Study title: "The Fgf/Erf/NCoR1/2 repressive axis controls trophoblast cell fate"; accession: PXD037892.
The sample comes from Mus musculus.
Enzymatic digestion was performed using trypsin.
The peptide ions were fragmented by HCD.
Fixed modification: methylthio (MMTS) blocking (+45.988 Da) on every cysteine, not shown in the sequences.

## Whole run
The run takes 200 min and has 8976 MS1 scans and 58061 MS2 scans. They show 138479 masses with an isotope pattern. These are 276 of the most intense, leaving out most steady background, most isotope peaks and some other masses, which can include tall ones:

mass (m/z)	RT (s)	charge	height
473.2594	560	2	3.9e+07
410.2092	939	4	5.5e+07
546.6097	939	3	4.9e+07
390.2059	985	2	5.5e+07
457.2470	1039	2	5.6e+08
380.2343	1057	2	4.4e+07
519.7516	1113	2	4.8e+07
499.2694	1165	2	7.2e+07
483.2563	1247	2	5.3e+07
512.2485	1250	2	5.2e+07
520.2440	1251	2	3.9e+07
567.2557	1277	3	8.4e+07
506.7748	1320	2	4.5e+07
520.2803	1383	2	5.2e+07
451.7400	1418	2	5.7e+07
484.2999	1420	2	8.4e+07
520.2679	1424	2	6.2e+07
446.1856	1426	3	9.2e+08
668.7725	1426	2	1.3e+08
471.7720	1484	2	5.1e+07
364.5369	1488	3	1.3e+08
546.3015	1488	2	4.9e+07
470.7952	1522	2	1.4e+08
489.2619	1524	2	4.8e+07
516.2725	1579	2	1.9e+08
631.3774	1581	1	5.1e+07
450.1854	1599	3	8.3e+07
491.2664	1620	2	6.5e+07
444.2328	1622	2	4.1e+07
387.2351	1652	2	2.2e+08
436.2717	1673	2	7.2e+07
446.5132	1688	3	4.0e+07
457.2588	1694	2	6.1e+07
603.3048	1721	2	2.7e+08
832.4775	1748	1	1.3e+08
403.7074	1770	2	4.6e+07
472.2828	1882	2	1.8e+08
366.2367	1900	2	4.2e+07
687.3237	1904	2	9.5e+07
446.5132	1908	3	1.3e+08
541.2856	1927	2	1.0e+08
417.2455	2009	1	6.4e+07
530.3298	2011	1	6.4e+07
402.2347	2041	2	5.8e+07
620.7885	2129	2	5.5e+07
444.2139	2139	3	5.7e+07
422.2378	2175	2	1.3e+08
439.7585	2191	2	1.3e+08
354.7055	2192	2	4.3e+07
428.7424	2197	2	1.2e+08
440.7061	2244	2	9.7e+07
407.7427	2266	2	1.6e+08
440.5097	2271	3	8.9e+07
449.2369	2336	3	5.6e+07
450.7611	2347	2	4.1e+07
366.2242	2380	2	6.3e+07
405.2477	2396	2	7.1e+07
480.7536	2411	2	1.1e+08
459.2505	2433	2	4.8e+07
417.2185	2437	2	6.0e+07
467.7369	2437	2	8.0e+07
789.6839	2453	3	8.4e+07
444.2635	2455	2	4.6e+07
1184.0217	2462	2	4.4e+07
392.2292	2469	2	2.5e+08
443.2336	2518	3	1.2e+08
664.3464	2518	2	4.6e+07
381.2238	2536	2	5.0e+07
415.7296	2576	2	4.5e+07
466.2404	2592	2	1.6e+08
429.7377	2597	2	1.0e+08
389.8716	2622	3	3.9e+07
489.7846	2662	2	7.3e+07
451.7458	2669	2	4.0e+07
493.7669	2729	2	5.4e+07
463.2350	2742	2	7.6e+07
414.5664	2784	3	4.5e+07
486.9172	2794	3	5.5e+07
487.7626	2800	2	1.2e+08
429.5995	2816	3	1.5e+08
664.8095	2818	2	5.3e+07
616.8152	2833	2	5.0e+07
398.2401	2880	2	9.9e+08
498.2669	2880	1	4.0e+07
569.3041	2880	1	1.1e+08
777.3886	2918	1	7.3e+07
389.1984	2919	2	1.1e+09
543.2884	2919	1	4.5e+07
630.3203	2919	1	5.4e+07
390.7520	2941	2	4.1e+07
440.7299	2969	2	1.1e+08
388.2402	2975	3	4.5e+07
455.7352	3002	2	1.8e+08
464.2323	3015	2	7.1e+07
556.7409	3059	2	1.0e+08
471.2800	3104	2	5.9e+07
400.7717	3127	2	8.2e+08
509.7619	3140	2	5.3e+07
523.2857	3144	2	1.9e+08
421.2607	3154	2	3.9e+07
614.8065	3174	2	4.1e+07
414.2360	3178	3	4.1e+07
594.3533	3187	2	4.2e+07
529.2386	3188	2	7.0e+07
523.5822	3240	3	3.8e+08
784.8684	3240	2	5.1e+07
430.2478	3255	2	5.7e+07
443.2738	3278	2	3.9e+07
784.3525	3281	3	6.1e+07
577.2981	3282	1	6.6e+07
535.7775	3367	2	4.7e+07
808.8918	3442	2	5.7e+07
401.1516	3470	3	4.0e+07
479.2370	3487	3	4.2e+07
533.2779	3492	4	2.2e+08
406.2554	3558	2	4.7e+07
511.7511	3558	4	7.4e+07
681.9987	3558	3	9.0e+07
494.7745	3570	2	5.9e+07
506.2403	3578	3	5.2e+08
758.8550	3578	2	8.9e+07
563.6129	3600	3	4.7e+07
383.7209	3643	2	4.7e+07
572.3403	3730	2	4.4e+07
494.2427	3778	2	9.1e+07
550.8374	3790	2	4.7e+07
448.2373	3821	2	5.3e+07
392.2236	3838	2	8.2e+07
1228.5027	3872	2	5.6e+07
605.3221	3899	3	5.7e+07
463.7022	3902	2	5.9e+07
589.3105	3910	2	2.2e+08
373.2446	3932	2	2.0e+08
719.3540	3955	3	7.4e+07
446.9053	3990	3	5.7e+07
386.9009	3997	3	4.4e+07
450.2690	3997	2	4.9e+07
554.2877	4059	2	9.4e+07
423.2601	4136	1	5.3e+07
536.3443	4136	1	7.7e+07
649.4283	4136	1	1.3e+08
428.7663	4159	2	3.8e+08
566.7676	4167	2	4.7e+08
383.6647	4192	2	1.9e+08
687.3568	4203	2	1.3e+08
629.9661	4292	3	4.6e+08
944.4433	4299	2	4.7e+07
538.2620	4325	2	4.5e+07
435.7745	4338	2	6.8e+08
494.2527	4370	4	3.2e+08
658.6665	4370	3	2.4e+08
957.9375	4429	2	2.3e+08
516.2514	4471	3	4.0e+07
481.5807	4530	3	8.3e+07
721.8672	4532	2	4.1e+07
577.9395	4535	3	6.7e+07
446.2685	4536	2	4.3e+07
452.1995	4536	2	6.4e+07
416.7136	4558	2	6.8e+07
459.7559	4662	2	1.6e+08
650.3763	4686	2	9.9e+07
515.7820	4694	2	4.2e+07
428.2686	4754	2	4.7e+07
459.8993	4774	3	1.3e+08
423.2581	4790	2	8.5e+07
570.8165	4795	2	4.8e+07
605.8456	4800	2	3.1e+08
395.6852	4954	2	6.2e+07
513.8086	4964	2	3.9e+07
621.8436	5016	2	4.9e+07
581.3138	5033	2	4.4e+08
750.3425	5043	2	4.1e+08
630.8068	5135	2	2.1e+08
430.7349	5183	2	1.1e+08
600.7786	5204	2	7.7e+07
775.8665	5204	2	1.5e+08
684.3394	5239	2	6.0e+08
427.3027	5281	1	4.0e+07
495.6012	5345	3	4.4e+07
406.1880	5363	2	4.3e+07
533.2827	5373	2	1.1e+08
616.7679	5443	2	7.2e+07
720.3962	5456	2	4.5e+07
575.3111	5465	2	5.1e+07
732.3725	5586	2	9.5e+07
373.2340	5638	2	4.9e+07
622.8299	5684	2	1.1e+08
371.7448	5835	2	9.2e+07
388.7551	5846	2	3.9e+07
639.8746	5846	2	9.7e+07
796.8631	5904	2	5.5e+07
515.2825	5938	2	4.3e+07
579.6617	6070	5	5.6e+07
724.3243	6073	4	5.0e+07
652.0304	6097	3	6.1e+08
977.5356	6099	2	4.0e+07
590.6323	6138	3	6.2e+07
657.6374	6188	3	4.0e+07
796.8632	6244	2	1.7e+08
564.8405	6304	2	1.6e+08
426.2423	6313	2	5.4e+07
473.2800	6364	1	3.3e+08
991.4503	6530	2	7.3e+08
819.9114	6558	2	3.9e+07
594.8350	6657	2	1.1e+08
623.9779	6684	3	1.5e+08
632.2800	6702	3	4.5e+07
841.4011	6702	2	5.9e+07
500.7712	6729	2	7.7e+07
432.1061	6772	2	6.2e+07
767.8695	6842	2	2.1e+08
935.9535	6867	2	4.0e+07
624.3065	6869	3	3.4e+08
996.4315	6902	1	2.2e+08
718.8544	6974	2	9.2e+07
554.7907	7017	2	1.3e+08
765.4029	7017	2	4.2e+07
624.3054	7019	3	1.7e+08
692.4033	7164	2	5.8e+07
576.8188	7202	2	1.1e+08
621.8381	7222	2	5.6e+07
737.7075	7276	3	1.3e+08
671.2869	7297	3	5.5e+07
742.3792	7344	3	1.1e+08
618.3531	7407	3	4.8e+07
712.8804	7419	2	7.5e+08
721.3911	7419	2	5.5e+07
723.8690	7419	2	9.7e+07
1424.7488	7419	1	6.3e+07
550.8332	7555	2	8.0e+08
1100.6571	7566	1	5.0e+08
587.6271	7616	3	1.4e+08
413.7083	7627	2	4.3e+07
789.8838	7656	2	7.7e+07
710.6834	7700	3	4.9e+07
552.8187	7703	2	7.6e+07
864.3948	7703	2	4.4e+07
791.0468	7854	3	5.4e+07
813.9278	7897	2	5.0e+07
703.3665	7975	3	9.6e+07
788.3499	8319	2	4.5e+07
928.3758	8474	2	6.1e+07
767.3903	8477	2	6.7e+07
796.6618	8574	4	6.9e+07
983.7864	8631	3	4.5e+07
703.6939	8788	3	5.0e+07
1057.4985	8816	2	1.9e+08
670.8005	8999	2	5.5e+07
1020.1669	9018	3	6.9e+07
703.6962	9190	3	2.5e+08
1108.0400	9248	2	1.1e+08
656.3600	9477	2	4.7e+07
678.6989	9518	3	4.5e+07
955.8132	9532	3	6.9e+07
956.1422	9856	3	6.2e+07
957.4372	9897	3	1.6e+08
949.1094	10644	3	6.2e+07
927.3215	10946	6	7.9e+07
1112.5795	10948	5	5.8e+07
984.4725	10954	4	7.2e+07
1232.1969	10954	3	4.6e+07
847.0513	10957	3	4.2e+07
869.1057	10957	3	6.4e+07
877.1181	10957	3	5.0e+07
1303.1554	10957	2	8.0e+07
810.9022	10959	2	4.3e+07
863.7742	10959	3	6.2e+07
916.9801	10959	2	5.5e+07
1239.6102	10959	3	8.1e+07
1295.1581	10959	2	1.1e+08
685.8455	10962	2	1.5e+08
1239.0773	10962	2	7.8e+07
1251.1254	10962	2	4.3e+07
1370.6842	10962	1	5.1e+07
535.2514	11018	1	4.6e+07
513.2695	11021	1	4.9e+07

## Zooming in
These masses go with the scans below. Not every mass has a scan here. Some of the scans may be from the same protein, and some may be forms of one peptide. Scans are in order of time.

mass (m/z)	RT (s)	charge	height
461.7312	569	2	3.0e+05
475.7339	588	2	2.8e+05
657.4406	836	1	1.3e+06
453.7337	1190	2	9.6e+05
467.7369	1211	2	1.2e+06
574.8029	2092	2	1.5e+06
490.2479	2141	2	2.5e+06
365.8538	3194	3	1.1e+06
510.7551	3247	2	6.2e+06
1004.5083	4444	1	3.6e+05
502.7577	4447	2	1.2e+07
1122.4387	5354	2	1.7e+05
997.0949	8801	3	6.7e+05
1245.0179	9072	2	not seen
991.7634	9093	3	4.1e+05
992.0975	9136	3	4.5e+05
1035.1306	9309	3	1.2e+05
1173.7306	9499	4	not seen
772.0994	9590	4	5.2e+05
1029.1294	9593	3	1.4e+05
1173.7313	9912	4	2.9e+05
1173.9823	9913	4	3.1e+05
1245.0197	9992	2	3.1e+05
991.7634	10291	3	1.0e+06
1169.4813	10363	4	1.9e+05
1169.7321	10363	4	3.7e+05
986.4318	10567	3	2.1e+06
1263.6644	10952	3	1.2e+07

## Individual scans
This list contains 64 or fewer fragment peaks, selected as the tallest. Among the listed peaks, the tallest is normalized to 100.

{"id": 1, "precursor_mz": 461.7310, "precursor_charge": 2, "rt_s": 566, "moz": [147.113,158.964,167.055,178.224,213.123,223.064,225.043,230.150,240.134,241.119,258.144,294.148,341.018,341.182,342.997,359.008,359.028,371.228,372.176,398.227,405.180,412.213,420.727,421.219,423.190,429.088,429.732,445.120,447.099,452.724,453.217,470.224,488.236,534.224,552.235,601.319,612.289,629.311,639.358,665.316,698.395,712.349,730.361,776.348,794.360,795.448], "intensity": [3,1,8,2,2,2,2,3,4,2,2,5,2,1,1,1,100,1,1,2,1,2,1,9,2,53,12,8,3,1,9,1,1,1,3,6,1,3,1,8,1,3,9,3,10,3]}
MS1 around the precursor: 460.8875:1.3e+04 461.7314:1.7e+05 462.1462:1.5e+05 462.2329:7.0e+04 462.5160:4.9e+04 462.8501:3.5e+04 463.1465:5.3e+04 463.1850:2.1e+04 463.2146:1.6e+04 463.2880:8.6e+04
Matched peaks:
147.113 y1
230.150 a2
240.134 b2-H2O
241.119 b2-NH3
258.144 b2
294.148 y2
371.228 b3
372.176 int(EIE)
405.180 y3-H2O
423.190 y3
429.732 parent-CH4SO 2+
452.724 parent-H2O 2+
453.217 parent-NH3 2+
488.236 y4-CH4SO
534.224 y4-H2O
552.235 y4
601.319 a5
612.289 b5-NH3
629.311 b5
665.316 y5
712.349 b6-CH4SO
730.361 y6-CH4SO
776.348 b6
794.360 y6
Candidates, best first:
  KEIEEM(ox)K, probability 0.99

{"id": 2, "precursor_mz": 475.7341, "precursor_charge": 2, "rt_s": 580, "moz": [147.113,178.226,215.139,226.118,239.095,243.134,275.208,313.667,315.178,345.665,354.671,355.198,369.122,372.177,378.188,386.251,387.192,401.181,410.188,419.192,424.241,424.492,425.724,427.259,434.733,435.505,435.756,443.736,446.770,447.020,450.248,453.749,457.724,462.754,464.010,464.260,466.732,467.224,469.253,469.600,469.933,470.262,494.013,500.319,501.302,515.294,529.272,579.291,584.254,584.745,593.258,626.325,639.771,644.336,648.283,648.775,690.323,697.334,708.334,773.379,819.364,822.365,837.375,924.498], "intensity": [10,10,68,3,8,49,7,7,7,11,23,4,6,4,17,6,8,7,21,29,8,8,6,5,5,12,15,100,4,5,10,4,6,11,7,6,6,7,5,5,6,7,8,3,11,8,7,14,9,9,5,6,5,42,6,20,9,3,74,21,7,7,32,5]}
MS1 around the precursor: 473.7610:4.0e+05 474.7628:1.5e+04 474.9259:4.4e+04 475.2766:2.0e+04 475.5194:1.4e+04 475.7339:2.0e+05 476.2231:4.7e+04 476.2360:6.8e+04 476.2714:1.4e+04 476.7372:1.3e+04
Matched peaks:
147.113 y1
215.139 a2
243.134 b2
345.665 y5-H2O 2+
354.671 y5 2+
372.177 b3
386.251 y3-CH4SO
387.192 y6-CH4SO 2+
410.188 y6-H2O 2+
419.192 y6 2+
443.736 parent-CH4SO 2+
450.248 y3
466.732 parent-H2O 2+
467.224 parent-NH3 2+
515.294 y4-CH4SO
579.291 y4
584.254 b5-CH4SO
644.336 y5-CH4SO
690.323 y5-H2O
708.334 y5
773.379 y6-CH4SO
819.364 y6-H2O
837.375 y6
Candidates, best first:
  LEEEM(ox)RK, probability 0.95

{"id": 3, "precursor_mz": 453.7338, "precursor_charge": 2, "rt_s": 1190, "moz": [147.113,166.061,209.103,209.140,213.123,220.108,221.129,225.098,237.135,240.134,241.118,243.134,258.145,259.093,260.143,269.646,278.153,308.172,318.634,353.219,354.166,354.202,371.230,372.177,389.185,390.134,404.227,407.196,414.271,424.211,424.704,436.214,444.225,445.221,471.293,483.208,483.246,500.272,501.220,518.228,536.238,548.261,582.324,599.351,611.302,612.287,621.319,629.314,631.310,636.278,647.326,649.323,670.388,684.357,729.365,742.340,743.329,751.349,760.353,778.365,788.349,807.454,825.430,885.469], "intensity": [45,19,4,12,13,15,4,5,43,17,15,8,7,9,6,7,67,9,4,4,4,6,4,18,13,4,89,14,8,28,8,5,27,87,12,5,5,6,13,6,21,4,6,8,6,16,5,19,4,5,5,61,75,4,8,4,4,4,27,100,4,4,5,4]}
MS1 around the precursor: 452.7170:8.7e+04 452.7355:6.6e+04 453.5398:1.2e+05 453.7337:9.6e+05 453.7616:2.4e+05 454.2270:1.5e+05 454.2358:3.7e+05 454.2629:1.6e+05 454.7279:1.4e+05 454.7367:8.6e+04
Compared with scan 1, the neutral mass is about 15.99 Da lighter. Recurring here: scan 1's b2, b3, b5 and y1. Moved by the same mass: scan 1's b6 to 760.353, y2 to 278.153, y3 to 407.196, y4 to 536.238, y5 to 649.323.
Matched peaks:
147.113 y1
240.134 b2-H2O
241.118 b2-NH3
243.134 int(EI)
258.145 b2
259.093 int(EE)
260.143 y2-H2O
278.153 y2
353.219 b3-H2O
354.166 int(EIE-H2O)
354.202 b3-NH3
371.230 b3
372.177 int(EIE)
389.185 y3-H2O
390.134 int(EEM)
407.196 y3
445.221 parent-NH3 2+
483.246 b4-NH3
500.272 b4
501.220 int(EIEE)
518.228 y4-H2O
536.238 y4
611.302 b5-H2O
612.287 b5-NH3
629.314 b5
631.310 y5-H2O
649.323 y5
742.340 b6-H2O
743.329 b6-NH3
760.353 b6
778.365 y6
Candidates, best first:
  KEIEEMK, probability 0.99

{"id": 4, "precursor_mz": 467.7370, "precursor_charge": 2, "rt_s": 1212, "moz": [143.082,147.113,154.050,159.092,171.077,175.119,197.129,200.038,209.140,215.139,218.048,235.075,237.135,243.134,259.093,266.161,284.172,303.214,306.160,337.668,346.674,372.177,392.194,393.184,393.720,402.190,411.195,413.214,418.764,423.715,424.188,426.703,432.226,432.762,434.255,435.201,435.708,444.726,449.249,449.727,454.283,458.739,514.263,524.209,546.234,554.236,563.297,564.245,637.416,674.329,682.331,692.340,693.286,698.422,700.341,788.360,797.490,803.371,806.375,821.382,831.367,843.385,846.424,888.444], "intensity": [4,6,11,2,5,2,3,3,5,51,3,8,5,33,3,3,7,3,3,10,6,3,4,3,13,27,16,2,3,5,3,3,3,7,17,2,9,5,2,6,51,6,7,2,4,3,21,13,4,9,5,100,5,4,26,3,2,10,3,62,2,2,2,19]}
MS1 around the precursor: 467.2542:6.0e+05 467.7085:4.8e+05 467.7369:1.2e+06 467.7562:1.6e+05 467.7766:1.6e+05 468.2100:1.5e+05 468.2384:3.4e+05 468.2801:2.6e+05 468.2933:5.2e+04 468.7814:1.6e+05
Against scan 2, this peptide measures about 15.99 Da lighter. The peaks in common include that scan's b2, b3 and y1. Shifted by that mass, divided by the ion's charge: scan 2's y3 to 434.255, y4 to 563.297, y5 to 692.340, y5 2+ to 346.674, y6 to 821.382.
Matched peaks:
147.113 y1
215.139 a2
243.134 b2
259.093 int(EE)
303.214 y2
337.668 y5-H2O 2+
346.674 y5 2+
372.177 b3
402.190 y6-H2O 2+
411.195 y6 2+
434.255 y3
546.234 int(EEMR)
563.297 y4
674.329 y5-H2O
692.340 y5
788.360 b6
803.371 y6-H2O
821.382 y6
Candidates, best first:
  LEEEMRK, probability 0.99

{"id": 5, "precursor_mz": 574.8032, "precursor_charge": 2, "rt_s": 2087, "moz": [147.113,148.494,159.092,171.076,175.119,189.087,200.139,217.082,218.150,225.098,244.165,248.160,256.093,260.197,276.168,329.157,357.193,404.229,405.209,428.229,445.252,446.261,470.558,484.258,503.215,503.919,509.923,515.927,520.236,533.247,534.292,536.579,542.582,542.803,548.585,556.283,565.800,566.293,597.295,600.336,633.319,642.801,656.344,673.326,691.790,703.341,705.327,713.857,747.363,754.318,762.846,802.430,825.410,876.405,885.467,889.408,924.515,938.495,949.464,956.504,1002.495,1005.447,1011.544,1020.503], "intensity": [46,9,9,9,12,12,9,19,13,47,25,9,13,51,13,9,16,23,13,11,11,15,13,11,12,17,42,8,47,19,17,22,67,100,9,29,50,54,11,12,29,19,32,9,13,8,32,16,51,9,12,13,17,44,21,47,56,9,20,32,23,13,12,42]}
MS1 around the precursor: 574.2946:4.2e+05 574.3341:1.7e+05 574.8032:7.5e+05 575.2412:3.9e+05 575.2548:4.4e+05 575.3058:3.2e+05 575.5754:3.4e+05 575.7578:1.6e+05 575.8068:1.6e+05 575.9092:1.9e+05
Matched peaks:
147.113 y1
200.139 b2
260.197 y2
446.261 y4
542.803 parent-CH4SO 2+
565.800 parent-H2O 2+
566.293 parent-NH3 2+
703.341 b6
802.430 y7
825.410 b8-CH4SO
885.467 y8-CH4SO
889.408 b8
938.495 b9-CH4SO
949.464 y8
956.504 y9-CH4SO
1002.495 b9
1020.503 y9
Candidates, best first:
  KAM(ox)ENIGELK, probability 0.99

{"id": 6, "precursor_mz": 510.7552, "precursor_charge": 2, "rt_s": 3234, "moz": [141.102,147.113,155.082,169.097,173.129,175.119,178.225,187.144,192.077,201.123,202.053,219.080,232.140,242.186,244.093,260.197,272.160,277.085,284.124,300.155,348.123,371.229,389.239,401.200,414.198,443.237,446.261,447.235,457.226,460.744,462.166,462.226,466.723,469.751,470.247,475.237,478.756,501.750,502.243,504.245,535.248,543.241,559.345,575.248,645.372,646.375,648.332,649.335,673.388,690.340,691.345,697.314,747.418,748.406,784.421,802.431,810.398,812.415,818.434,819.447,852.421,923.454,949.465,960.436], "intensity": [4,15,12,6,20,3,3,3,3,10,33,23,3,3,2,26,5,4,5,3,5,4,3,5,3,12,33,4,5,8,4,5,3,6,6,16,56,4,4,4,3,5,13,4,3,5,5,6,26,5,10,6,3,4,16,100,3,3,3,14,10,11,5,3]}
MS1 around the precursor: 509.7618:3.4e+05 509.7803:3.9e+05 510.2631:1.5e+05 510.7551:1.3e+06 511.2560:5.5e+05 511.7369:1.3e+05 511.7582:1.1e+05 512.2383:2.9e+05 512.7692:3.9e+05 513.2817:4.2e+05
Compared with scan 5, the neutral mass is about 128.10 Da lighter. Recurring here: scan 5's y1, y2, y4, y7 and y8. Moved by the same mass: scan 5's b6 to 575.248 (b5 here).
Matched peaks:
147.113 y1
155.082 b2-CH4SO
219.080 b2
242.186 y2-H2O
244.093 int(EN)
260.197 y2
277.085 int(M(ox)E)
284.124 b3-CH4SO
300.155 int(IGE)
348.123 b3
371.229 y3-H2O
389.239 y3
414.198 int(ENIG)
443.237 y8-CH4SO 2+
446.261 y4
462.166 b4
466.723 y8-NH3 2+
475.237 y8 2+
478.756 parent-CH4SO 2+
501.750 parent-H2O 2+
502.243 parent-NH3 2+
559.345 y5
575.248 b5
673.388 y6
697.314 b7-CH4SO
784.421 y7-H2O
802.431 y7
810.398 b8-CH4SO
949.465 y8
Candidates, best first:
  AM(ox)ENIGELK, probability 0.99

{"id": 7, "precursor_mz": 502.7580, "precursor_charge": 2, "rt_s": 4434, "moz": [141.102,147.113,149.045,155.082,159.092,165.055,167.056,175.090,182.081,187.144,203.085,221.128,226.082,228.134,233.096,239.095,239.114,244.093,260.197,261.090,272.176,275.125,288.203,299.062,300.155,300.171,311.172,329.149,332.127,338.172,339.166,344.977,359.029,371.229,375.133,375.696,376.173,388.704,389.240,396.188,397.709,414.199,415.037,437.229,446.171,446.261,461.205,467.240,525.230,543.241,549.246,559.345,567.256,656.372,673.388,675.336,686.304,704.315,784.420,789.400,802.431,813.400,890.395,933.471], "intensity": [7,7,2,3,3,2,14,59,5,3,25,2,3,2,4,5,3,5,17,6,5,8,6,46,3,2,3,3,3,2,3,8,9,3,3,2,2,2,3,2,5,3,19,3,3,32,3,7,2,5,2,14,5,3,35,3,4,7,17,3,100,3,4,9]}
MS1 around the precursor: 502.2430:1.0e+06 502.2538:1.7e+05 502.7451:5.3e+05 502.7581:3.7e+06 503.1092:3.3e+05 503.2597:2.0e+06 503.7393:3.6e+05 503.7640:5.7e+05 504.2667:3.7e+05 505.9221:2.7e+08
Against scan 6, the neutral mass is about 15.99 Da lighter. Recurring here: that scan's y1, y2, y3, y4, y5, y6 and y7. Moved by the same mass, divided by the ion's charge: scan 6's b2 to 203.085, b3 to 332.127, b4 to 446.171, y8 to 933.471, y8 2+ to 467.240.
Matched peaks:
147.113 y1
175.090 a2
203.085 b2
226.082 int(EN-H2O)
228.134 int(NI)
233.096 int(ME-CO)
244.093 int(EN)
260.197 y2
261.090 int(ME)
300.155 int(IGE)
332.127 b3
371.229 y3-H2O
375.133 int(MEN)
389.240 y3
414.199 int(ENIG)
446.171 b4
446.261 y4
467.240 y8 2+
559.345 y5
673.388 y6
784.420 y7-H2O
802.431 y7
933.471 y8
Candidates, best first:
  AMENIGELK, probability 0.99

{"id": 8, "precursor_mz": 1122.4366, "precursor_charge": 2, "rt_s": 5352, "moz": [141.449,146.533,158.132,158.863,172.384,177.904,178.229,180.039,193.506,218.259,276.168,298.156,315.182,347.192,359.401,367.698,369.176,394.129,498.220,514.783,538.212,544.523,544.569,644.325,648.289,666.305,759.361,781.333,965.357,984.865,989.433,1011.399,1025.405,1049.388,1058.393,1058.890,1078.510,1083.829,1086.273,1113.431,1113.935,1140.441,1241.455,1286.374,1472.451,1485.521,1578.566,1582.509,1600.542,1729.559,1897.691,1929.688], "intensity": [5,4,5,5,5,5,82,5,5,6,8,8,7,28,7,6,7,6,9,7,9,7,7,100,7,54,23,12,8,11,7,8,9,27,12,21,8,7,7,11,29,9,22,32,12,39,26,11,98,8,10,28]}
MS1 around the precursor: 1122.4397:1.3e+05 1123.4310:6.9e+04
Matched peaks: no ion series assigned
Candidates, best first: no confident match

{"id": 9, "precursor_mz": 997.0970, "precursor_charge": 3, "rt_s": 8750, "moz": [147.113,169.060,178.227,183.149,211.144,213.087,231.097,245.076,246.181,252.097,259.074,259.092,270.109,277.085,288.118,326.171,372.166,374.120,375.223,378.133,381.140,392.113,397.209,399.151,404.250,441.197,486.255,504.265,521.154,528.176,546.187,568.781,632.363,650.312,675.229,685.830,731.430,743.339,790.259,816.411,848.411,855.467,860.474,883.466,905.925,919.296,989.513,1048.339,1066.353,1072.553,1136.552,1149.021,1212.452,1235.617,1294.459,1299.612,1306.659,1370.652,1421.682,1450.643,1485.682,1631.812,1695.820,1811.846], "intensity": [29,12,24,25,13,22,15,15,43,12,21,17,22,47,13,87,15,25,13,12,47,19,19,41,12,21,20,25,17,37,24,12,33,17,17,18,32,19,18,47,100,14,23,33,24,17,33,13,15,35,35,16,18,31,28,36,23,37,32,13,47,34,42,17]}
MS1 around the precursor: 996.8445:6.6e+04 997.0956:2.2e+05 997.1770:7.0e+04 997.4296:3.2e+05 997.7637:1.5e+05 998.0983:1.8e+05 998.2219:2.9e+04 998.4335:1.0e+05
Matched peaks:
147.113 y1
169.060 b2-H2O
183.149 int(PL-CO)
211.144 int(PL)
213.087 int(DP)
231.097 int(TE)
245.076 int(ED)
246.181 y2
259.074 int(EM(ox)-H2O)
259.092 int(EE)
270.109 b3-H2O
277.085 int(EM(ox))
288.118 b3
326.171 int(LDP)
374.120 int(EDE)
375.223 y3
378.133 int(TEM(ox))
392.113 int(M(ox)ED)
397.209 int(PLDA)
399.151 b4-H2O
441.197 int(DPLD)
486.255 y4-H2O
504.265 y4
521.154 int(EM(ox)ED)
546.187 b5-H2O
568.781 y9 2+
632.363 y5
650.312 y10 2+
675.229 b6-H2O
685.830 y11 2+
731.430 y6
743.339 y12 2+
790.259 b7-H2O
816.411 y14-CH4SO 2+
848.411 y14 2+
860.474 y7
905.925 y15 2+
919.296 b8-H2O
989.513 y8
1048.339 b9-H2O
1066.353 b9
1072.553 y9-CH4SO
1136.552 y9
1149.021 y19 2+
1235.617 y10-CH4SO
1294.459 b11
1299.612 y10
1306.659 y11-CH4SO
1370.652 y11
1421.682 y12-CH4SO
1485.682 y12
1631.812 y14-CH4SO
1695.820 y14
Candidates, best first:
  EGTEM(ox)EDEELDPLDAYM(ox)EEVKEEVK, probability 0.99

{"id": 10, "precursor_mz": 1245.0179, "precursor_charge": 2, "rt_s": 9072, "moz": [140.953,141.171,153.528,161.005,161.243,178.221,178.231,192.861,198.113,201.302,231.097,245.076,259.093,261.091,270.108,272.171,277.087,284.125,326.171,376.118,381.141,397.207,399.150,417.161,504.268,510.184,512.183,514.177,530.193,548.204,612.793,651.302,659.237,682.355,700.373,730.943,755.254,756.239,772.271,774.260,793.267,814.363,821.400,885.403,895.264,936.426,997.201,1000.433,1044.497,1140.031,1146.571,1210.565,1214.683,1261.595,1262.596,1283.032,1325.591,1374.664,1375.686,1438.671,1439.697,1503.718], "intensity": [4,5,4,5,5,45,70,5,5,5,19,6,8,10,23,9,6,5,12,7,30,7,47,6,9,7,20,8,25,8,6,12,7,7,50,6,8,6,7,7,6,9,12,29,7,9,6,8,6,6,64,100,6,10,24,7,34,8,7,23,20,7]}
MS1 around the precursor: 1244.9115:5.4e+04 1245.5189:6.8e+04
Matched peaks:
270.108 b3-H2O
326.171 int(LDP)
376.118 int(MED)
397.207 int(PLDA)
399.150 b4-H2O
417.161 b4
504.268 y4
530.193 b5-H2O
548.204 b5
651.302 y5
659.237 b6-H2O
774.260 b7-H2O
814.363 y6
821.400 y7-CH4SO
885.403 y7
936.426 y8-CH4SO
1000.433 y8
1146.571 y10-CH4SO
1210.565 y10
1261.595 y11-CH4SO
1262.596 y11-CH4SO M+1
1325.591 y11
1438.671 y12
1503.718 y13-CH4SO
Candidates, best first:
  EGTEMEDEELDPLDAYM(ox)EEVK via the M+1 peak, probability 0.99

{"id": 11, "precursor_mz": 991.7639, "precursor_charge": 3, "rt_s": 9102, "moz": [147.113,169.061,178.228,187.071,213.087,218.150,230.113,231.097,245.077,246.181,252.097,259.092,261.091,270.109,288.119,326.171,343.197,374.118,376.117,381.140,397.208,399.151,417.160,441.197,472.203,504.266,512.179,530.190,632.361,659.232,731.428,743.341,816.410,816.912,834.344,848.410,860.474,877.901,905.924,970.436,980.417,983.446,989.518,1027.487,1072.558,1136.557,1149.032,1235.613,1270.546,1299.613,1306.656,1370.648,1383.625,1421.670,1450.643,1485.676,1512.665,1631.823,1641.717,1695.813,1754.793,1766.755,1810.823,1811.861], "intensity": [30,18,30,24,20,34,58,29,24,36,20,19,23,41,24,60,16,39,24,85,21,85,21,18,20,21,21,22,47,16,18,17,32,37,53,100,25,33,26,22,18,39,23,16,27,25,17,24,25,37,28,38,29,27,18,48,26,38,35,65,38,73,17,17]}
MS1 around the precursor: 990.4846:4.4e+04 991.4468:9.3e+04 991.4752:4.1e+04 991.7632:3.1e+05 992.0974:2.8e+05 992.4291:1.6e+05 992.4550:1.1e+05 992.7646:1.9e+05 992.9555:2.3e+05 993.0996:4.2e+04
Relative to scan 9, this peptide measures about 16.00 Da lighter. Shared peaks include scan 9's y10, y11, y12, y12 2+, y14, y14 2+, y15 2+ and y19 2+.
Matched peaks:
147.113 y1
169.061 b2-H2O
187.071 b2
213.087 int(DP)
231.097 int(TE)
245.077 int(ED)
246.181 y2
259.092 int(EE)
261.091 int(EM)
270.109 b3-H2O
288.119 b3
326.171 int(LDP)
374.118 int(EDE)
376.117 int(MED)
397.208 int(PLDA)
399.151 b4-H2O
417.160 b4
441.197 int(DPLD)
504.266 y4
530.190 b5-H2O
632.361 y5
659.232 b6-H2O
731.428 y6
743.341 y12 2+
816.410 y14-CH4SO 2+
816.912 y14-CH4SO 2+ M+1
848.410 y14 2+
860.474 y7
905.924 y15 2+
970.436 parent-CH4SO 3+
989.518 y8
1072.558 y9-CH4SO
1136.557 y9
1149.032 y19 2+
1235.613 y10-CH4SO
1270.546 y21-NH3 2+
1299.613 y10
1306.656 y11-CH4SO
1370.648 y11
1421.670 y12-CH4SO
1485.676 y12
1631.823 y14-CH4SO
1695.813 y14
Candidates, best first:
  EGTEMEDEELDPLDAYM(ox)EEVKEEVK, probability 0.99

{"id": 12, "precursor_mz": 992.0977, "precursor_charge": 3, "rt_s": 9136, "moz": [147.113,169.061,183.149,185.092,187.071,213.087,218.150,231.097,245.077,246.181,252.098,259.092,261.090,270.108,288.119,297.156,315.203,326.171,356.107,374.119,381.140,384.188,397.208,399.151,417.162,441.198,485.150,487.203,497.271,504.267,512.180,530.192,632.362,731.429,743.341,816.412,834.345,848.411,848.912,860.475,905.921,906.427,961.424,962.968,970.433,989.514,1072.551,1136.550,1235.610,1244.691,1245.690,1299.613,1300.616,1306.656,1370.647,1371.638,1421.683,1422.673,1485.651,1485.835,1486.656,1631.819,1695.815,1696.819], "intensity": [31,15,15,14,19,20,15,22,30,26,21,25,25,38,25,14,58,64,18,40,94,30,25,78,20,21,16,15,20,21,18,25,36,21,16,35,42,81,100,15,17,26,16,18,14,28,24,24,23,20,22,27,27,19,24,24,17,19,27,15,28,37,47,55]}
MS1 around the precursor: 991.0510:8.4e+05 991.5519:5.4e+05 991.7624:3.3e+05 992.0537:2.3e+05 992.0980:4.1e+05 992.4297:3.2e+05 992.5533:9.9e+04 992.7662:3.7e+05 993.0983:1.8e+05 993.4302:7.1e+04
Matched peaks:
147.113 y1
169.061 b2-H2O
187.071 b2
246.181 y2
270.108 b3-H2O
288.119 b3
326.171 int(LDP)
356.107 int(EDE-H2O)
374.119 int(EDE)
397.208 int(PLDA)
399.151 b4-H2O
417.162 b4
441.198 int(DPLD)
487.203 int(DEEL)
504.267 y4
530.192 b5-H2O
632.362 y5
731.429 y6
743.341 y12 2+
816.412 y14-CH4SO 2+
848.411 y14 2+
848.912 y14 2+ M+1
860.475 y7
905.921 y15 2+
906.427 y15 2+ M+1
970.433 parent-CH4SO 3+
989.514 y8
1072.551 y9-CH4SO
1136.550 y9
1235.610 y10-CH4SO
1299.613 y10
1300.616 y10 M+1
1306.656 y11-CH4SO
1370.647 y11
1421.683 y12-CH4SO
1631.819 y14-CH4SO
1695.815 y14
1696.819 y14 M+1
Candidates, best first:
  EGTEMEDEELDPLDAYM(ox)EEVKEEVK via the M+1 peak, probability 0.99

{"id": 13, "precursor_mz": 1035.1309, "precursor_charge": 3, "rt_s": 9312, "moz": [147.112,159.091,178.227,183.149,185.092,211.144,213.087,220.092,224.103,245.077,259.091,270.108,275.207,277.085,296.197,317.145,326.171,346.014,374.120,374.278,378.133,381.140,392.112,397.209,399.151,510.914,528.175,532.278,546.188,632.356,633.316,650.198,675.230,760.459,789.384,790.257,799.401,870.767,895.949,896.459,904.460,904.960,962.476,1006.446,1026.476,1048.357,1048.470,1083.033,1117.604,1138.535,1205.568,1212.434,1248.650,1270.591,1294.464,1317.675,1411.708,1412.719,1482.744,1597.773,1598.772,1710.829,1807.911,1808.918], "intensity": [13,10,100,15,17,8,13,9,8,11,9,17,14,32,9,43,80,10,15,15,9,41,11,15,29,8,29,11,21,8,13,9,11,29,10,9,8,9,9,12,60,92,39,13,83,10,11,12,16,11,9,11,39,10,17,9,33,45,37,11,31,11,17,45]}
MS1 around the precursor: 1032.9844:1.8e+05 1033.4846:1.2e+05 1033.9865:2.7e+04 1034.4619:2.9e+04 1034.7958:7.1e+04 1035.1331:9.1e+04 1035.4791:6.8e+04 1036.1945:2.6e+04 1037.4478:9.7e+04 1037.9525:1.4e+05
Matched peaks:
147.112 y1
270.108 b3-H2O
275.207 y2
326.171 int(LDP)
374.120 int(EDE)
374.278 y3
378.133 int(TEM(ox))
392.112 int(M(ox)ED)
397.209 int(PLDA)
399.151 b4-H2O
546.188 b5-H2O
632.356 y5
675.230 b6-H2O
760.459 y6
790.257 b7-H2O
799.401 y13 2+
895.949 y15-NH3 2+
904.460 y15 2+
904.960 y15 2+ M+1
1083.033 y18 2+
1117.604 y9
1138.535 y19-H2O 2+
1248.650 y10
1294.464 b11
1411.708 y11
1412.719 y11 M+1
1482.744 y12
1597.773 y13
1598.772 y13 M+1
1807.911 y15
1808.918 y15 M+1
Candidates, best first:
  EGTEM(ox)EDEELDPLDAYMEEVKEEVKK via the M+2 peak, probability 0.99

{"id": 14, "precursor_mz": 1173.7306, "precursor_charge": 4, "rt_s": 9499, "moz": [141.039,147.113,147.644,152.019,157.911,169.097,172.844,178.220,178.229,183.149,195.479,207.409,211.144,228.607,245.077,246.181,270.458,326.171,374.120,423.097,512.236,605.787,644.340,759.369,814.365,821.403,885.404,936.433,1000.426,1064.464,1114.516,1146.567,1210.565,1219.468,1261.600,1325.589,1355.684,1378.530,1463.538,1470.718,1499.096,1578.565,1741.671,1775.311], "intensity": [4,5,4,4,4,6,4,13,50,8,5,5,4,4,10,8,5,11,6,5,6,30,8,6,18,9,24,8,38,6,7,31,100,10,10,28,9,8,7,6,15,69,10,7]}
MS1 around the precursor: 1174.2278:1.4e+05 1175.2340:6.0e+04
Matched peaks:
147.113 y1
169.097 int(PA)
183.149 int(PL-CO)
211.144 int(PL)
245.077 int(ED)
246.181 y2
326.171 int(LDP)
374.120 int(EDE)
605.787 y10 2+
644.340 b5
759.369 b6
814.365 y6
821.403 y7-CH4SO
885.404 y7
936.433 y8-CH4SO
1000.426 y8
1146.567 y10-CH4SO
1210.565 y10
1219.468 b10
1261.600 y11-CH4SO
1325.589 y11
1463.538 b12
1578.565 b13
Candidates, best first:
  KWSLEDDDDDEDDPAEAEKEGTEMEDEELDPLDAYM(ox)EEVK via the M+1 peak, probability 0.90

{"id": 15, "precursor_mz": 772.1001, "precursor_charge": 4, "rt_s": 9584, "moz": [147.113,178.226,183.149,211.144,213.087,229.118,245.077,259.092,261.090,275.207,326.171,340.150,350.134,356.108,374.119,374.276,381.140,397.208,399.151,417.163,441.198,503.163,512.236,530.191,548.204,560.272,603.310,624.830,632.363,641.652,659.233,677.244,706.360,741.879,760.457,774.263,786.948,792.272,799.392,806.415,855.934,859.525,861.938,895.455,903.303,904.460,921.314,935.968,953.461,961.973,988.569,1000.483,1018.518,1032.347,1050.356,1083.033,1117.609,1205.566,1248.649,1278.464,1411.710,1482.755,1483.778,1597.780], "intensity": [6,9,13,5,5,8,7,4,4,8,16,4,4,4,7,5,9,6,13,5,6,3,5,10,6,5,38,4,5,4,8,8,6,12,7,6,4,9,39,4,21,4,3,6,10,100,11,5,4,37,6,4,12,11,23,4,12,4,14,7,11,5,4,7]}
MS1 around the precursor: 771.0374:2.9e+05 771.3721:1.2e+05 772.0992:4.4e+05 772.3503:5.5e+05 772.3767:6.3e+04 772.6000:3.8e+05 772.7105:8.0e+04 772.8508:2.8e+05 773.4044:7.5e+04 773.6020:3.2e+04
Relative to scan 11, this peptide measures about 112.10 Da heavier. Shared peaks include that scan's b4 and y1. Shifted by that mass, divided by the ion's charge: that scan's y9 to 1248.649 (y10 here), y10 to 1411.710 (y11 here), y11 to 1482.755 (y12 here), y12 to 1597.780 (y13 here), y12 2+ to 799.392 (y13 2+ here).
Matched peaks:
147.113 y1
183.149 int(PL-CO)
211.144 int(PL)
213.087 int(DP)
229.118 int(LD)
245.077 int(ED)
259.092 int(EE)
261.090 int(EM)
275.207 y2
326.171 int(LDP)
350.134 int(DAY)
356.108 int(EDE-H2O)
374.119 int(EDE)
374.276 y3
397.208 int(PLDA)
399.151 b4-H2O
417.163 b4
441.198 int(DPLD)
503.163 int(EDEE)
530.191 b5-H2O
548.204 b5
560.272 int(PLDAY)
603.310 y15 3+
624.830 y10 2+
632.363 y5
641.652 y16 3+
659.233 b6-H2O
677.244 b6
706.360 y11 2+
741.879 y12 2+
760.457 y6
774.263 b7-H2O
792.272 b7
799.392 y13 2+
855.934 y14 2+
859.525 y7
895.455 y15-H2O 2+
903.303 b8-H2O
904.460 y15 2+
921.314 b8
953.461 y16-NH3 2+
961.973 y16 2+
988.569 y8
1018.518 y17 2+
1032.347 b9-H2O
1050.356 b9
1083.033 y18 2+
1117.609 y9
1248.649 y10
1278.464 b11
1411.710 y11
1482.755 y12
1597.780 y13
Candidates, best first:
  EGTEMEDEELDPLDAYMEEVKEEVKK, probability 0.99

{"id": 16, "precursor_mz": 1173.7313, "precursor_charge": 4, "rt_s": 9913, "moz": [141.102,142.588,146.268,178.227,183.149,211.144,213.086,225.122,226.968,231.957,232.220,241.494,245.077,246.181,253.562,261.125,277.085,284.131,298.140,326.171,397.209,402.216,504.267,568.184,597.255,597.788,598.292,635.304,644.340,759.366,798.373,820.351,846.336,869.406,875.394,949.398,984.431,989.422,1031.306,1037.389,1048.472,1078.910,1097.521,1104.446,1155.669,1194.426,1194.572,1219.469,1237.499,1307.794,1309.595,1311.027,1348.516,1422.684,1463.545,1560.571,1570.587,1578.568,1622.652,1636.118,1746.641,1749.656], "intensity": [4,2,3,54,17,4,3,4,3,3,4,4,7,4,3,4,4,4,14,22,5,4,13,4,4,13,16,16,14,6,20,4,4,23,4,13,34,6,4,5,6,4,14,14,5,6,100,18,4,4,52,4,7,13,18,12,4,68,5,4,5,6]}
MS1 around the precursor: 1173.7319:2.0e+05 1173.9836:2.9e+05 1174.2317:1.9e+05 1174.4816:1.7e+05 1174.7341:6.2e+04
Matched peaks:
183.149 int(PL-CO)
211.144 int(PL)
213.086 int(DP)
245.077 int(ED)
246.181 y2
277.085 int(EM(ox))
298.140 int(PAE)
326.171 int(LDP)
397.209 int(PLDA)
402.216 b3
504.267 y4
597.788 y10 2+
598.292 y10 2+ M+1
635.304 y5
644.340 b5
759.366 b6
798.373 y6
869.406 y7
984.431 y8
989.422 b8
1097.521 y9
1104.446 b9
1194.572 y10
1219.469 b10
1237.499 b22-NH3 2+
1309.595 y11
1348.516 b11
1422.684 y12
1463.545 b12
1560.571 b13-H2O
1570.587 b27 2+
1578.568 b13
1746.641 b15
Candidates, best first:
  KWSLEDDDDDEDDPAEAEKEGTEM(ox)EDEELDPLDAYMEEVK via the M+1 peak, probability 0.95

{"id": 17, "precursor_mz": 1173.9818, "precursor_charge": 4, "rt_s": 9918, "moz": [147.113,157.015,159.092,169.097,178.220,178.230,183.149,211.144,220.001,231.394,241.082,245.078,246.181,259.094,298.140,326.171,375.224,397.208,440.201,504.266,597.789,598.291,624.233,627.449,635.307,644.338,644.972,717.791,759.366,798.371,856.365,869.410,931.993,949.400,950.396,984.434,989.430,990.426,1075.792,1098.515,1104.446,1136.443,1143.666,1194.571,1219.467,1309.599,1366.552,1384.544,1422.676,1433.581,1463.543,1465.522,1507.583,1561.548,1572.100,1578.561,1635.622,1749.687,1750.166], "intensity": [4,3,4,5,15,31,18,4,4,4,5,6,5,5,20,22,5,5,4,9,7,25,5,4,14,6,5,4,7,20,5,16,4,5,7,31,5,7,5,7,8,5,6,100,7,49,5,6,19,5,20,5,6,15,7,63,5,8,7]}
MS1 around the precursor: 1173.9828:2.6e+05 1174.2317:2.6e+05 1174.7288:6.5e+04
Matched peaks:
147.113 y1
159.092 imm. W
169.097 int(PA)
183.149 int(PL-CO)
211.144 int(PL)
241.082 int(EE-H2O)
245.078 int(ED)
246.181 y2
259.094 int(EE)
298.140 int(PAE)
326.171 int(LDP)
375.224 y3
397.208 int(PLDA)
504.266 y4
597.789 y10 2+
598.291 y10 2+ M+1
635.307 y5
644.338 b5
759.366 b6
798.371 y6
869.410 y7
984.434 y8
989.430 b8
990.426 b8 M+1
1104.446 b9
1194.571 y10
1219.467 b10
1309.599 y11
1422.676 y12
1463.543 b12
1561.548 b13-NH3
1578.561 b13
Candidates, best first:
  KWSLEDDDDDEDDPAEAEKEGTEM(ox)EDEELDPLDAYMEEVK via the M+2 peak, probability 0.85
  KWSLEDDDDDEDDP(ox)AEAEKEGTEMEDEELDPLDAYMEEVK via the M+2 peak, probability 0.05
The site of the modification is ambiguous.

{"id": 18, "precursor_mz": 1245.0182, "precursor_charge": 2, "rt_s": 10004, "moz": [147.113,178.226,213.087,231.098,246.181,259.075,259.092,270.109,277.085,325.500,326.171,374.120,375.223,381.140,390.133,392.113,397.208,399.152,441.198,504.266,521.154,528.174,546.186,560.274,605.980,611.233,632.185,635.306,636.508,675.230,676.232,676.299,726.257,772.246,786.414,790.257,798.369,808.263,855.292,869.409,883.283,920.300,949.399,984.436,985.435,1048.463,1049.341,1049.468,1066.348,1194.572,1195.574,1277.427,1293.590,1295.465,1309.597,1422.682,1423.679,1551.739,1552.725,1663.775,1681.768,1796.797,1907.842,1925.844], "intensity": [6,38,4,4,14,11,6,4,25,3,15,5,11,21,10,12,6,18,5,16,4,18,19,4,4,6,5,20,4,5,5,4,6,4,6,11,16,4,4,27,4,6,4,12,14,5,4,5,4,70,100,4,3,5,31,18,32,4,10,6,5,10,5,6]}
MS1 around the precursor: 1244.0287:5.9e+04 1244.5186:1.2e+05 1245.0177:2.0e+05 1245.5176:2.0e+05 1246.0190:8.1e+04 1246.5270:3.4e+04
Matched peaks:
147.113 y1
213.087 int(DP)
231.098 int(TE)
246.181 y2
259.075 int(EM(ox)-H2O)
259.092 int(EE)
270.109 b3-H2O
277.085 int(EM(ox))
326.171 int(LDP)
374.120 int(EDE)
375.223 y3
390.133 int(MEE)
392.113 int(M(ox)ED)
397.208 int(PLDA)
399.152 b4-H2O
441.198 int(DPLD)
504.266 y4
521.154 int(EM(ox)ED)
546.186 b5-H2O
560.274 int(PLDAY)
635.306 y5
675.230 b6-H2O
676.232 b6-H2O M+1
790.257 b7-H2O
798.369 y6
808.263 b7
869.409 y7
984.436 y8
985.435 y8 M+1
1066.348 b9
1194.572 y10
1195.574 y10 M+1
1309.597 y11
1422.682 y12
1423.679 y12 M+1
Candidates, best first:
  EGTEM(ox)EDEELDPLDAYMEEVK via the M+1 peak, probability 0.98

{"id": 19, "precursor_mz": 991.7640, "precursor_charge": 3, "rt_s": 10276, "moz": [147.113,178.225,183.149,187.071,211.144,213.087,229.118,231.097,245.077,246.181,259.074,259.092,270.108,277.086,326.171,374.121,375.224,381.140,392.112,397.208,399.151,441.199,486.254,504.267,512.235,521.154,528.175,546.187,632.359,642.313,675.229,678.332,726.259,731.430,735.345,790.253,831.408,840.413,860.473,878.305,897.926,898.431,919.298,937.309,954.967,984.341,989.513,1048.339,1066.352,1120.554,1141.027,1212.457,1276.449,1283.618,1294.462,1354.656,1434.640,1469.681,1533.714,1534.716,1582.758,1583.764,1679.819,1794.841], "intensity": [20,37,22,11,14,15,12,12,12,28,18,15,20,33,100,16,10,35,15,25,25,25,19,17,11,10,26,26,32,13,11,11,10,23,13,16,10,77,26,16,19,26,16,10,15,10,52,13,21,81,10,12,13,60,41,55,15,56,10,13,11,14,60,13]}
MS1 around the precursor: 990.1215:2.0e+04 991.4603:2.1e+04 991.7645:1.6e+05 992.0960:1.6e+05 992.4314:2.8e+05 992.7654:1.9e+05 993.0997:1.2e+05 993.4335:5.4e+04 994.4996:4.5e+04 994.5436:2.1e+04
Same precursor as scan 11, but 20 min later. A modification may sit on another residue here, which would move the fragments between the two sites. The peaks in common include that scan's b2, y1, y2, y4, y5, y6, y7 and y8.
Matched peaks:
147.113 y1
183.149 int(PL-CO)
187.071 b2
211.144 int(PL)
213.087 int(DP)
229.118 int(LD)
231.097 int(TE)
245.077 int(ED)
246.181 y2
259.074 int(EM(ox)-H2O)
259.092 int(EE)
270.108 b3-H2O
277.086 int(EM(ox))
326.171 int(LDP)
374.121 int(EDE)
375.224 y3
392.112 int(M(ox)ED)
397.208 int(PLDA)
399.151 b4-H2O
441.199 int(DPLD)
486.254 y4-H2O
504.267 y4
521.154 int(EM(ox)ED)
546.187 b5-H2O
632.359 y5
642.313 y10 2+
675.229 b6-H2O
731.430 y6
735.345 y12 2+
790.253 b7-H2O
831.408 y14-H2O 2+
840.413 y14 2+
860.473 y7
897.926 y15 2+
898.431 y15 2+ M+1
919.298 b8-H2O
937.309 b8
989.513 y8
1048.339 b9-H2O
1066.352 b9
1120.554 y9
1141.027 y19 2+
1276.449 b11-H2O
1283.618 y10
1294.462 b11
1354.656 y11
1469.681 y12
1582.758 y13
1583.764 y13 M+1
1679.819 y14
1794.841 y15
Candidates, best first:
  EGTEM(ox)EDEELDPLDAYMEEVKEEVK, probability 0.99

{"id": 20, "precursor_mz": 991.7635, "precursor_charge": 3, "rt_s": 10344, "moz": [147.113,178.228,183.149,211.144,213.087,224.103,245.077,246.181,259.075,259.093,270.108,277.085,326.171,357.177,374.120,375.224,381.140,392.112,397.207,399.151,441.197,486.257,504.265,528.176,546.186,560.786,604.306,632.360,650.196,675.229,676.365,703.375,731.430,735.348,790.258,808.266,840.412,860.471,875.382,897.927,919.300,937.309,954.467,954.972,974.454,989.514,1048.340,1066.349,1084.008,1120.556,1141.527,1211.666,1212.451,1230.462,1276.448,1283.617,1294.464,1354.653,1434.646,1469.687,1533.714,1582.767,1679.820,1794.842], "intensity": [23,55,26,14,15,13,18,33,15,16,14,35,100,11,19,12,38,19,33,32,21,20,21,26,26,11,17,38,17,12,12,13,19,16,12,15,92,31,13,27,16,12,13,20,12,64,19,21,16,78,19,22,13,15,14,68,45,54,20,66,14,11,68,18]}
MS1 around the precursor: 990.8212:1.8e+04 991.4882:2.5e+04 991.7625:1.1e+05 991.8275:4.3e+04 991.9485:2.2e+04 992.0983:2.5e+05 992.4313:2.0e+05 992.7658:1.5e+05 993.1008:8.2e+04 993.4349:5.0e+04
Same precursor as scan 11, but 21 min later. A modification may sit on another residue here, which would move the fragments between the two sites. Shared peaks include scan 11's y1, y2, y4, y5, y6, y7 and y8.
Matched peaks:
147.113 y1
183.149 int(PL-CO)
211.144 int(PL)
213.087 int(DP)
245.077 int(ED)
246.181 y2
259.075 int(EM(ox)-H2O)
259.093 int(EE)
270.108 b3-H2O
277.085 int(EM(ox))
326.171 int(LDP)
374.120 int(EDE)
375.224 y3
392.112 int(M(ox)ED)
397.207 int(PLDA)
399.151 b4-H2O
441.197 int(DPLD)
486.257 y4-H2O
504.265 y4
546.186 b5-H2O
560.786 y9 2+
632.360 y5
675.229 b6-H2O
731.430 y6
735.348 y12 2+
790.258 b7-H2O
808.266 b7
840.412 y14 2+
860.471 y7
897.927 y15 2+
919.300 b8-H2O
937.309 b8
954.467 y16 2+
954.972 y16 2+ M+1
989.514 y8
1048.340 b9-H2O
1066.349 b9
1120.556 y9
1230.462 b11-CH4SO
1276.448 b11-H2O
1283.617 y10
1294.464 b11
1354.653 y11
1469.687 y12
1582.767 y13
1679.820 y14
1794.842 y15
Candidates, best first:
  EGTEM(ox)EDEELDPLDAYMEEVKEEVK, probability 0.99

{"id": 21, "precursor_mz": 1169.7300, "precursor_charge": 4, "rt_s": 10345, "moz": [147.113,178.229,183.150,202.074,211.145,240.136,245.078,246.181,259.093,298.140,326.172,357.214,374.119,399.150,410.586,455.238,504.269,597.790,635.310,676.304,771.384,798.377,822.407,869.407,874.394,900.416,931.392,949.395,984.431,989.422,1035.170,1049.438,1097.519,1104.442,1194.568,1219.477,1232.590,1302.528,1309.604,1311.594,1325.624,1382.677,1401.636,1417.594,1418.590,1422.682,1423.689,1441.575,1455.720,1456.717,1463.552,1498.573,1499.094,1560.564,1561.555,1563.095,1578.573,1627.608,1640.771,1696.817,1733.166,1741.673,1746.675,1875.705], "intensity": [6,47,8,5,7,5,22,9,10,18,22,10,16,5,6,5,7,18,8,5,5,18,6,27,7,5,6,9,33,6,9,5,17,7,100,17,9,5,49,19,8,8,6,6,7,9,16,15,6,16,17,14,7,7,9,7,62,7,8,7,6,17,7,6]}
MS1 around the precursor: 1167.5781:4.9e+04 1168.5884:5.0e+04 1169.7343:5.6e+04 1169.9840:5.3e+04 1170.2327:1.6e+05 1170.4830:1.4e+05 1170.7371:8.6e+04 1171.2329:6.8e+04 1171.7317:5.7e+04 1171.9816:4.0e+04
Matched peaks:
147.113 y1
183.150 int(PL-CO)
211.145 int(PL)
245.078 int(ED)
246.181 y2
259.093 int(EE)
298.140 int(PAE)
326.172 int(LDP)
357.214 y3-H2O
374.119 int(EDE)
399.150 int(DDPA)
504.269 y4
597.790 y10 2+
635.310 y5
798.377 y6
869.407 y7
874.394 b7
984.431 y8
989.422 b8
1097.519 y9
1104.442 b9
1194.568 y10
1219.477 b10
1309.604 y11
1422.682 y12
1423.689 y12 M+1
1463.552 b12
1560.564 b13-H2O
1561.555 b13-NH3
1578.573 b13
1746.675 b15
1875.705 b16
Candidates, best first:
  KWSLEDDDDDEDDPAEAEKEGTEMEDEELDPLDAYMEEVK via the M+1 peak, probability 0.90

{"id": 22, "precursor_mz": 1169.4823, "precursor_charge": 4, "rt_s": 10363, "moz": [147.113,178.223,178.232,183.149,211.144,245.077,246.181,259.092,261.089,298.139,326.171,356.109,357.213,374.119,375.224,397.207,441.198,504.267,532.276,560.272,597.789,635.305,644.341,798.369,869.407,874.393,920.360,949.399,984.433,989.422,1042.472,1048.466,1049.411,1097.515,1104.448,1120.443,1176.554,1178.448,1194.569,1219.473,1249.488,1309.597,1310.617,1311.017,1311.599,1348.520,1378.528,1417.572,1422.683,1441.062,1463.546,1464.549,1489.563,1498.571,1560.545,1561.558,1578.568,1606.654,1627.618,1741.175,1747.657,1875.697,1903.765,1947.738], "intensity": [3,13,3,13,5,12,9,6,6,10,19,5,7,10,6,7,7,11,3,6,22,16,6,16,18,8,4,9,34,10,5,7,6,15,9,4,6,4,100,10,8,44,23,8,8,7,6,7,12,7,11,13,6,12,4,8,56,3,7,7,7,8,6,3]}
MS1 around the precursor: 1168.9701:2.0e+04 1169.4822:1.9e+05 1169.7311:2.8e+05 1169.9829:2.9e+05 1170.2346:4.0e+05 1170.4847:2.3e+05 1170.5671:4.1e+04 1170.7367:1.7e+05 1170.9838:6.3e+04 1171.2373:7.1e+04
Matched peaks:
147.113 y1
183.149 int(PL-CO)
211.144 int(PL)
245.077 int(ED)
246.181 y2
259.092 int(EE)
261.089 int(EM)
298.139 int(PAE)
326.171 int(LDP)
356.109 int(EDE-H2O)
357.213 y3-H2O
374.119 int(EDE)
375.224 y3
397.207 int(PLDA)
441.198 int(DPLD)
504.267 y4
560.272 int(PLDAY)
597.789 y10 2+
635.305 y5
644.341 b5
798.369 y6
869.407 y7
874.393 b7
984.433 y8
989.422 b8
1097.515 y9
1104.448 b9
1176.554 y10-H2O
1194.569 y10
1219.473 b10
1309.597 y11
1348.520 b11
1422.683 y12
1463.546 b12
1464.549 b12 M+1
1489.563 b26-NH3 2+
1578.568 b13
1741.175 b30 2+
1875.697 b16
1903.765 b33 2+
Candidates, best first:
  KWSLEDDDDDEDDPAEAEKEGTEMEDEELDPLDAYMEEVK, probability 0.99

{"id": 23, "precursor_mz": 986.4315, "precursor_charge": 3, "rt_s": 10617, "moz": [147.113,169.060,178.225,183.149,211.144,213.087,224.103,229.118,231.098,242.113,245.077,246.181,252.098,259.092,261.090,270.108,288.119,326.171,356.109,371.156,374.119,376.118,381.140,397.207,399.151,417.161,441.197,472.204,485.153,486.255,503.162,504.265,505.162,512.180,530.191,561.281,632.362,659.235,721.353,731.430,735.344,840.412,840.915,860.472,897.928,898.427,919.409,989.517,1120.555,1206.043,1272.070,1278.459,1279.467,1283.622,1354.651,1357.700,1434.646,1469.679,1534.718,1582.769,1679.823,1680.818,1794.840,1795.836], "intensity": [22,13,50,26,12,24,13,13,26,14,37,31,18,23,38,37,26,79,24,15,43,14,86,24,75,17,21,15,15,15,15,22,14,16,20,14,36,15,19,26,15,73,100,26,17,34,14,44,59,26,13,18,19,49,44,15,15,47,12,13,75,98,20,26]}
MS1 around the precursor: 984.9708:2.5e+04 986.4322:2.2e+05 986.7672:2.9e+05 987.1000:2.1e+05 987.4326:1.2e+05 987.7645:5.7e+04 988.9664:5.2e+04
Compared with scan 20, the neutral mass is about 16.00 Da lighter. The peaks in common include that scan's y11, y12, y12 2+, y13, y14, y14 2+, y15 and y15 2+. Moved by the same mass: scan 20's b11 to 1278.459.
Matched peaks:
147.113 y1
169.060 b2-H2O
183.149 int(PL-CO)
211.144 int(PL)
213.087 int(DP)
229.118 int(LD)
231.098 int(TE)
245.077 int(ED)
246.181 y2
259.092 int(EE)
261.090 int(EM)
270.108 b3-H2O
288.119 b3
326.171 int(LDP)
356.109 int(EDE-H2O)
374.119 int(EDE)
376.118 int(MED)
397.207 int(PLDA)
399.151 b4-H2O
417.161 b4
441.197 int(DPLD)
486.255 y4-H2O
503.162 int(EDEE)
504.265 y4
505.162 int(EMED)
530.191 b5-H2O
632.362 y5
659.235 b6-H2O
731.430 y6
735.344 y12 2+
840.412 y14 2+
840.915 y14 2+ M+1
860.472 y7
897.928 y15 2+
898.427 y15 2+ M+1
989.517 y8
1120.555 y9
1278.459 b11
1279.467 b11 M+1
1283.622 y10
1354.651 y11
1469.679 y12
1582.769 y13
1679.823 y14
1680.818 y14 M+1
1794.840 y15
1795.836 y15 M+1
Candidates, best first:
  EGTEMEDEELDPLDAYMEEVKEEVK, probability 0.99

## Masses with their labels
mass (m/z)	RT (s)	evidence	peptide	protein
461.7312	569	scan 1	KEIEEM(ox)K	Ddx46 (or a close relative)
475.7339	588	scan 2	LEEEM(ox)RK	Ddx46 (or a close relative)
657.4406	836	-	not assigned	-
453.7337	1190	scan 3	KEIEEMK	Ddx46 (or a close relative)
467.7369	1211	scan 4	LEEEMRK	Ddx46 (or a close relative)
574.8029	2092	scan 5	KAM(ox)ENIGELK	Ddx46
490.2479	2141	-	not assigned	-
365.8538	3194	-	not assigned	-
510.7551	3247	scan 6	AM(ox)ENIGELK	Ddx46
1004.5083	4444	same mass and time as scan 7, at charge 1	AMENIGELK	Ddx46
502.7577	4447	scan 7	AMENIGELK	Ddx46
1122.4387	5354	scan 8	not assigned	-
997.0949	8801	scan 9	EGTEM(ox)EDEELDPLDAYM(ox)EEVKEEVK	Ddx46
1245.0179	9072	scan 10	EGTEMEDEELDPLDAYM(ox)EEVK via the M+1 peak	Ddx46
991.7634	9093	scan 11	EGTEMEDEELDPLDAYM(ox)EEVKEEVK	Ddx46
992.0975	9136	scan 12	EGTEMEDEELDPLDAYM(ox)EEVKEEVK via the M+1 peak	Ddx46
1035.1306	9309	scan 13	EGTEM(ox)EDEELDPLDAYMEEVKEEVKK via the M+2 peak	Ddx46
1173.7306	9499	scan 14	KWSLEDDDDDEDDPAEAEKEGTEMEDEELDPLDAYM(ox)EEVK via the M+1 peak	Ddx46
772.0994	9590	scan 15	EGTEMEDEELDPLDAYMEEVKEEVKK	Ddx46
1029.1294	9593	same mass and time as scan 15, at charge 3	EGTEMEDEELDPLDAYMEEVKEEVKK	Ddx46
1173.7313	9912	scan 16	KWSLEDDDDDEDDPAEAEKEGTEM(ox)EDEELDPLDAYMEEVK via the M+1 peak	Ddx46
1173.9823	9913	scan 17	KWSLEDDDDDEDDPAEAEKEGTEM(ox)EDEELDPLDAYMEEVK via the M+2 peak (site uncertain)	Ddx46
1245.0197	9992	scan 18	EGTEM(ox)EDEELDPLDAYMEEVK via the M+1 peak	Ddx46
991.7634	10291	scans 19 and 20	EGTEM(ox)EDEELDPLDAYMEEVKEEVK	Ddx46
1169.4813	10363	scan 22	KWSLEDDDDDEDDPAEAEKEGTEMEDEELDPLDAYMEEVK	Ddx46
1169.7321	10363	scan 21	KWSLEDDDDDEDDPAEAEKEGTEMEDEELDPLDAYMEEVK via the M+1 peak	Ddx46
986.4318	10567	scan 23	EGTEMEDEELDPLDAYMEEVKEEVK	Ddx46
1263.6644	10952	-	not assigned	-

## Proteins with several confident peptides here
- Scans 1, 2, 3, 4, 5, 6, 7, 9, 10, 11, 12, 13, 14, 15, 16, 17, 18, 19, 20, 21, 22 and 23: 8 peptides of Probable ATP-dependent RNA helicase DDX46 (Ddx46, Q569Z5). These scans cover residues 156-162, 177-193 and 197-241 of its 1032 residues. 2 of the peptides could also come from a close relative.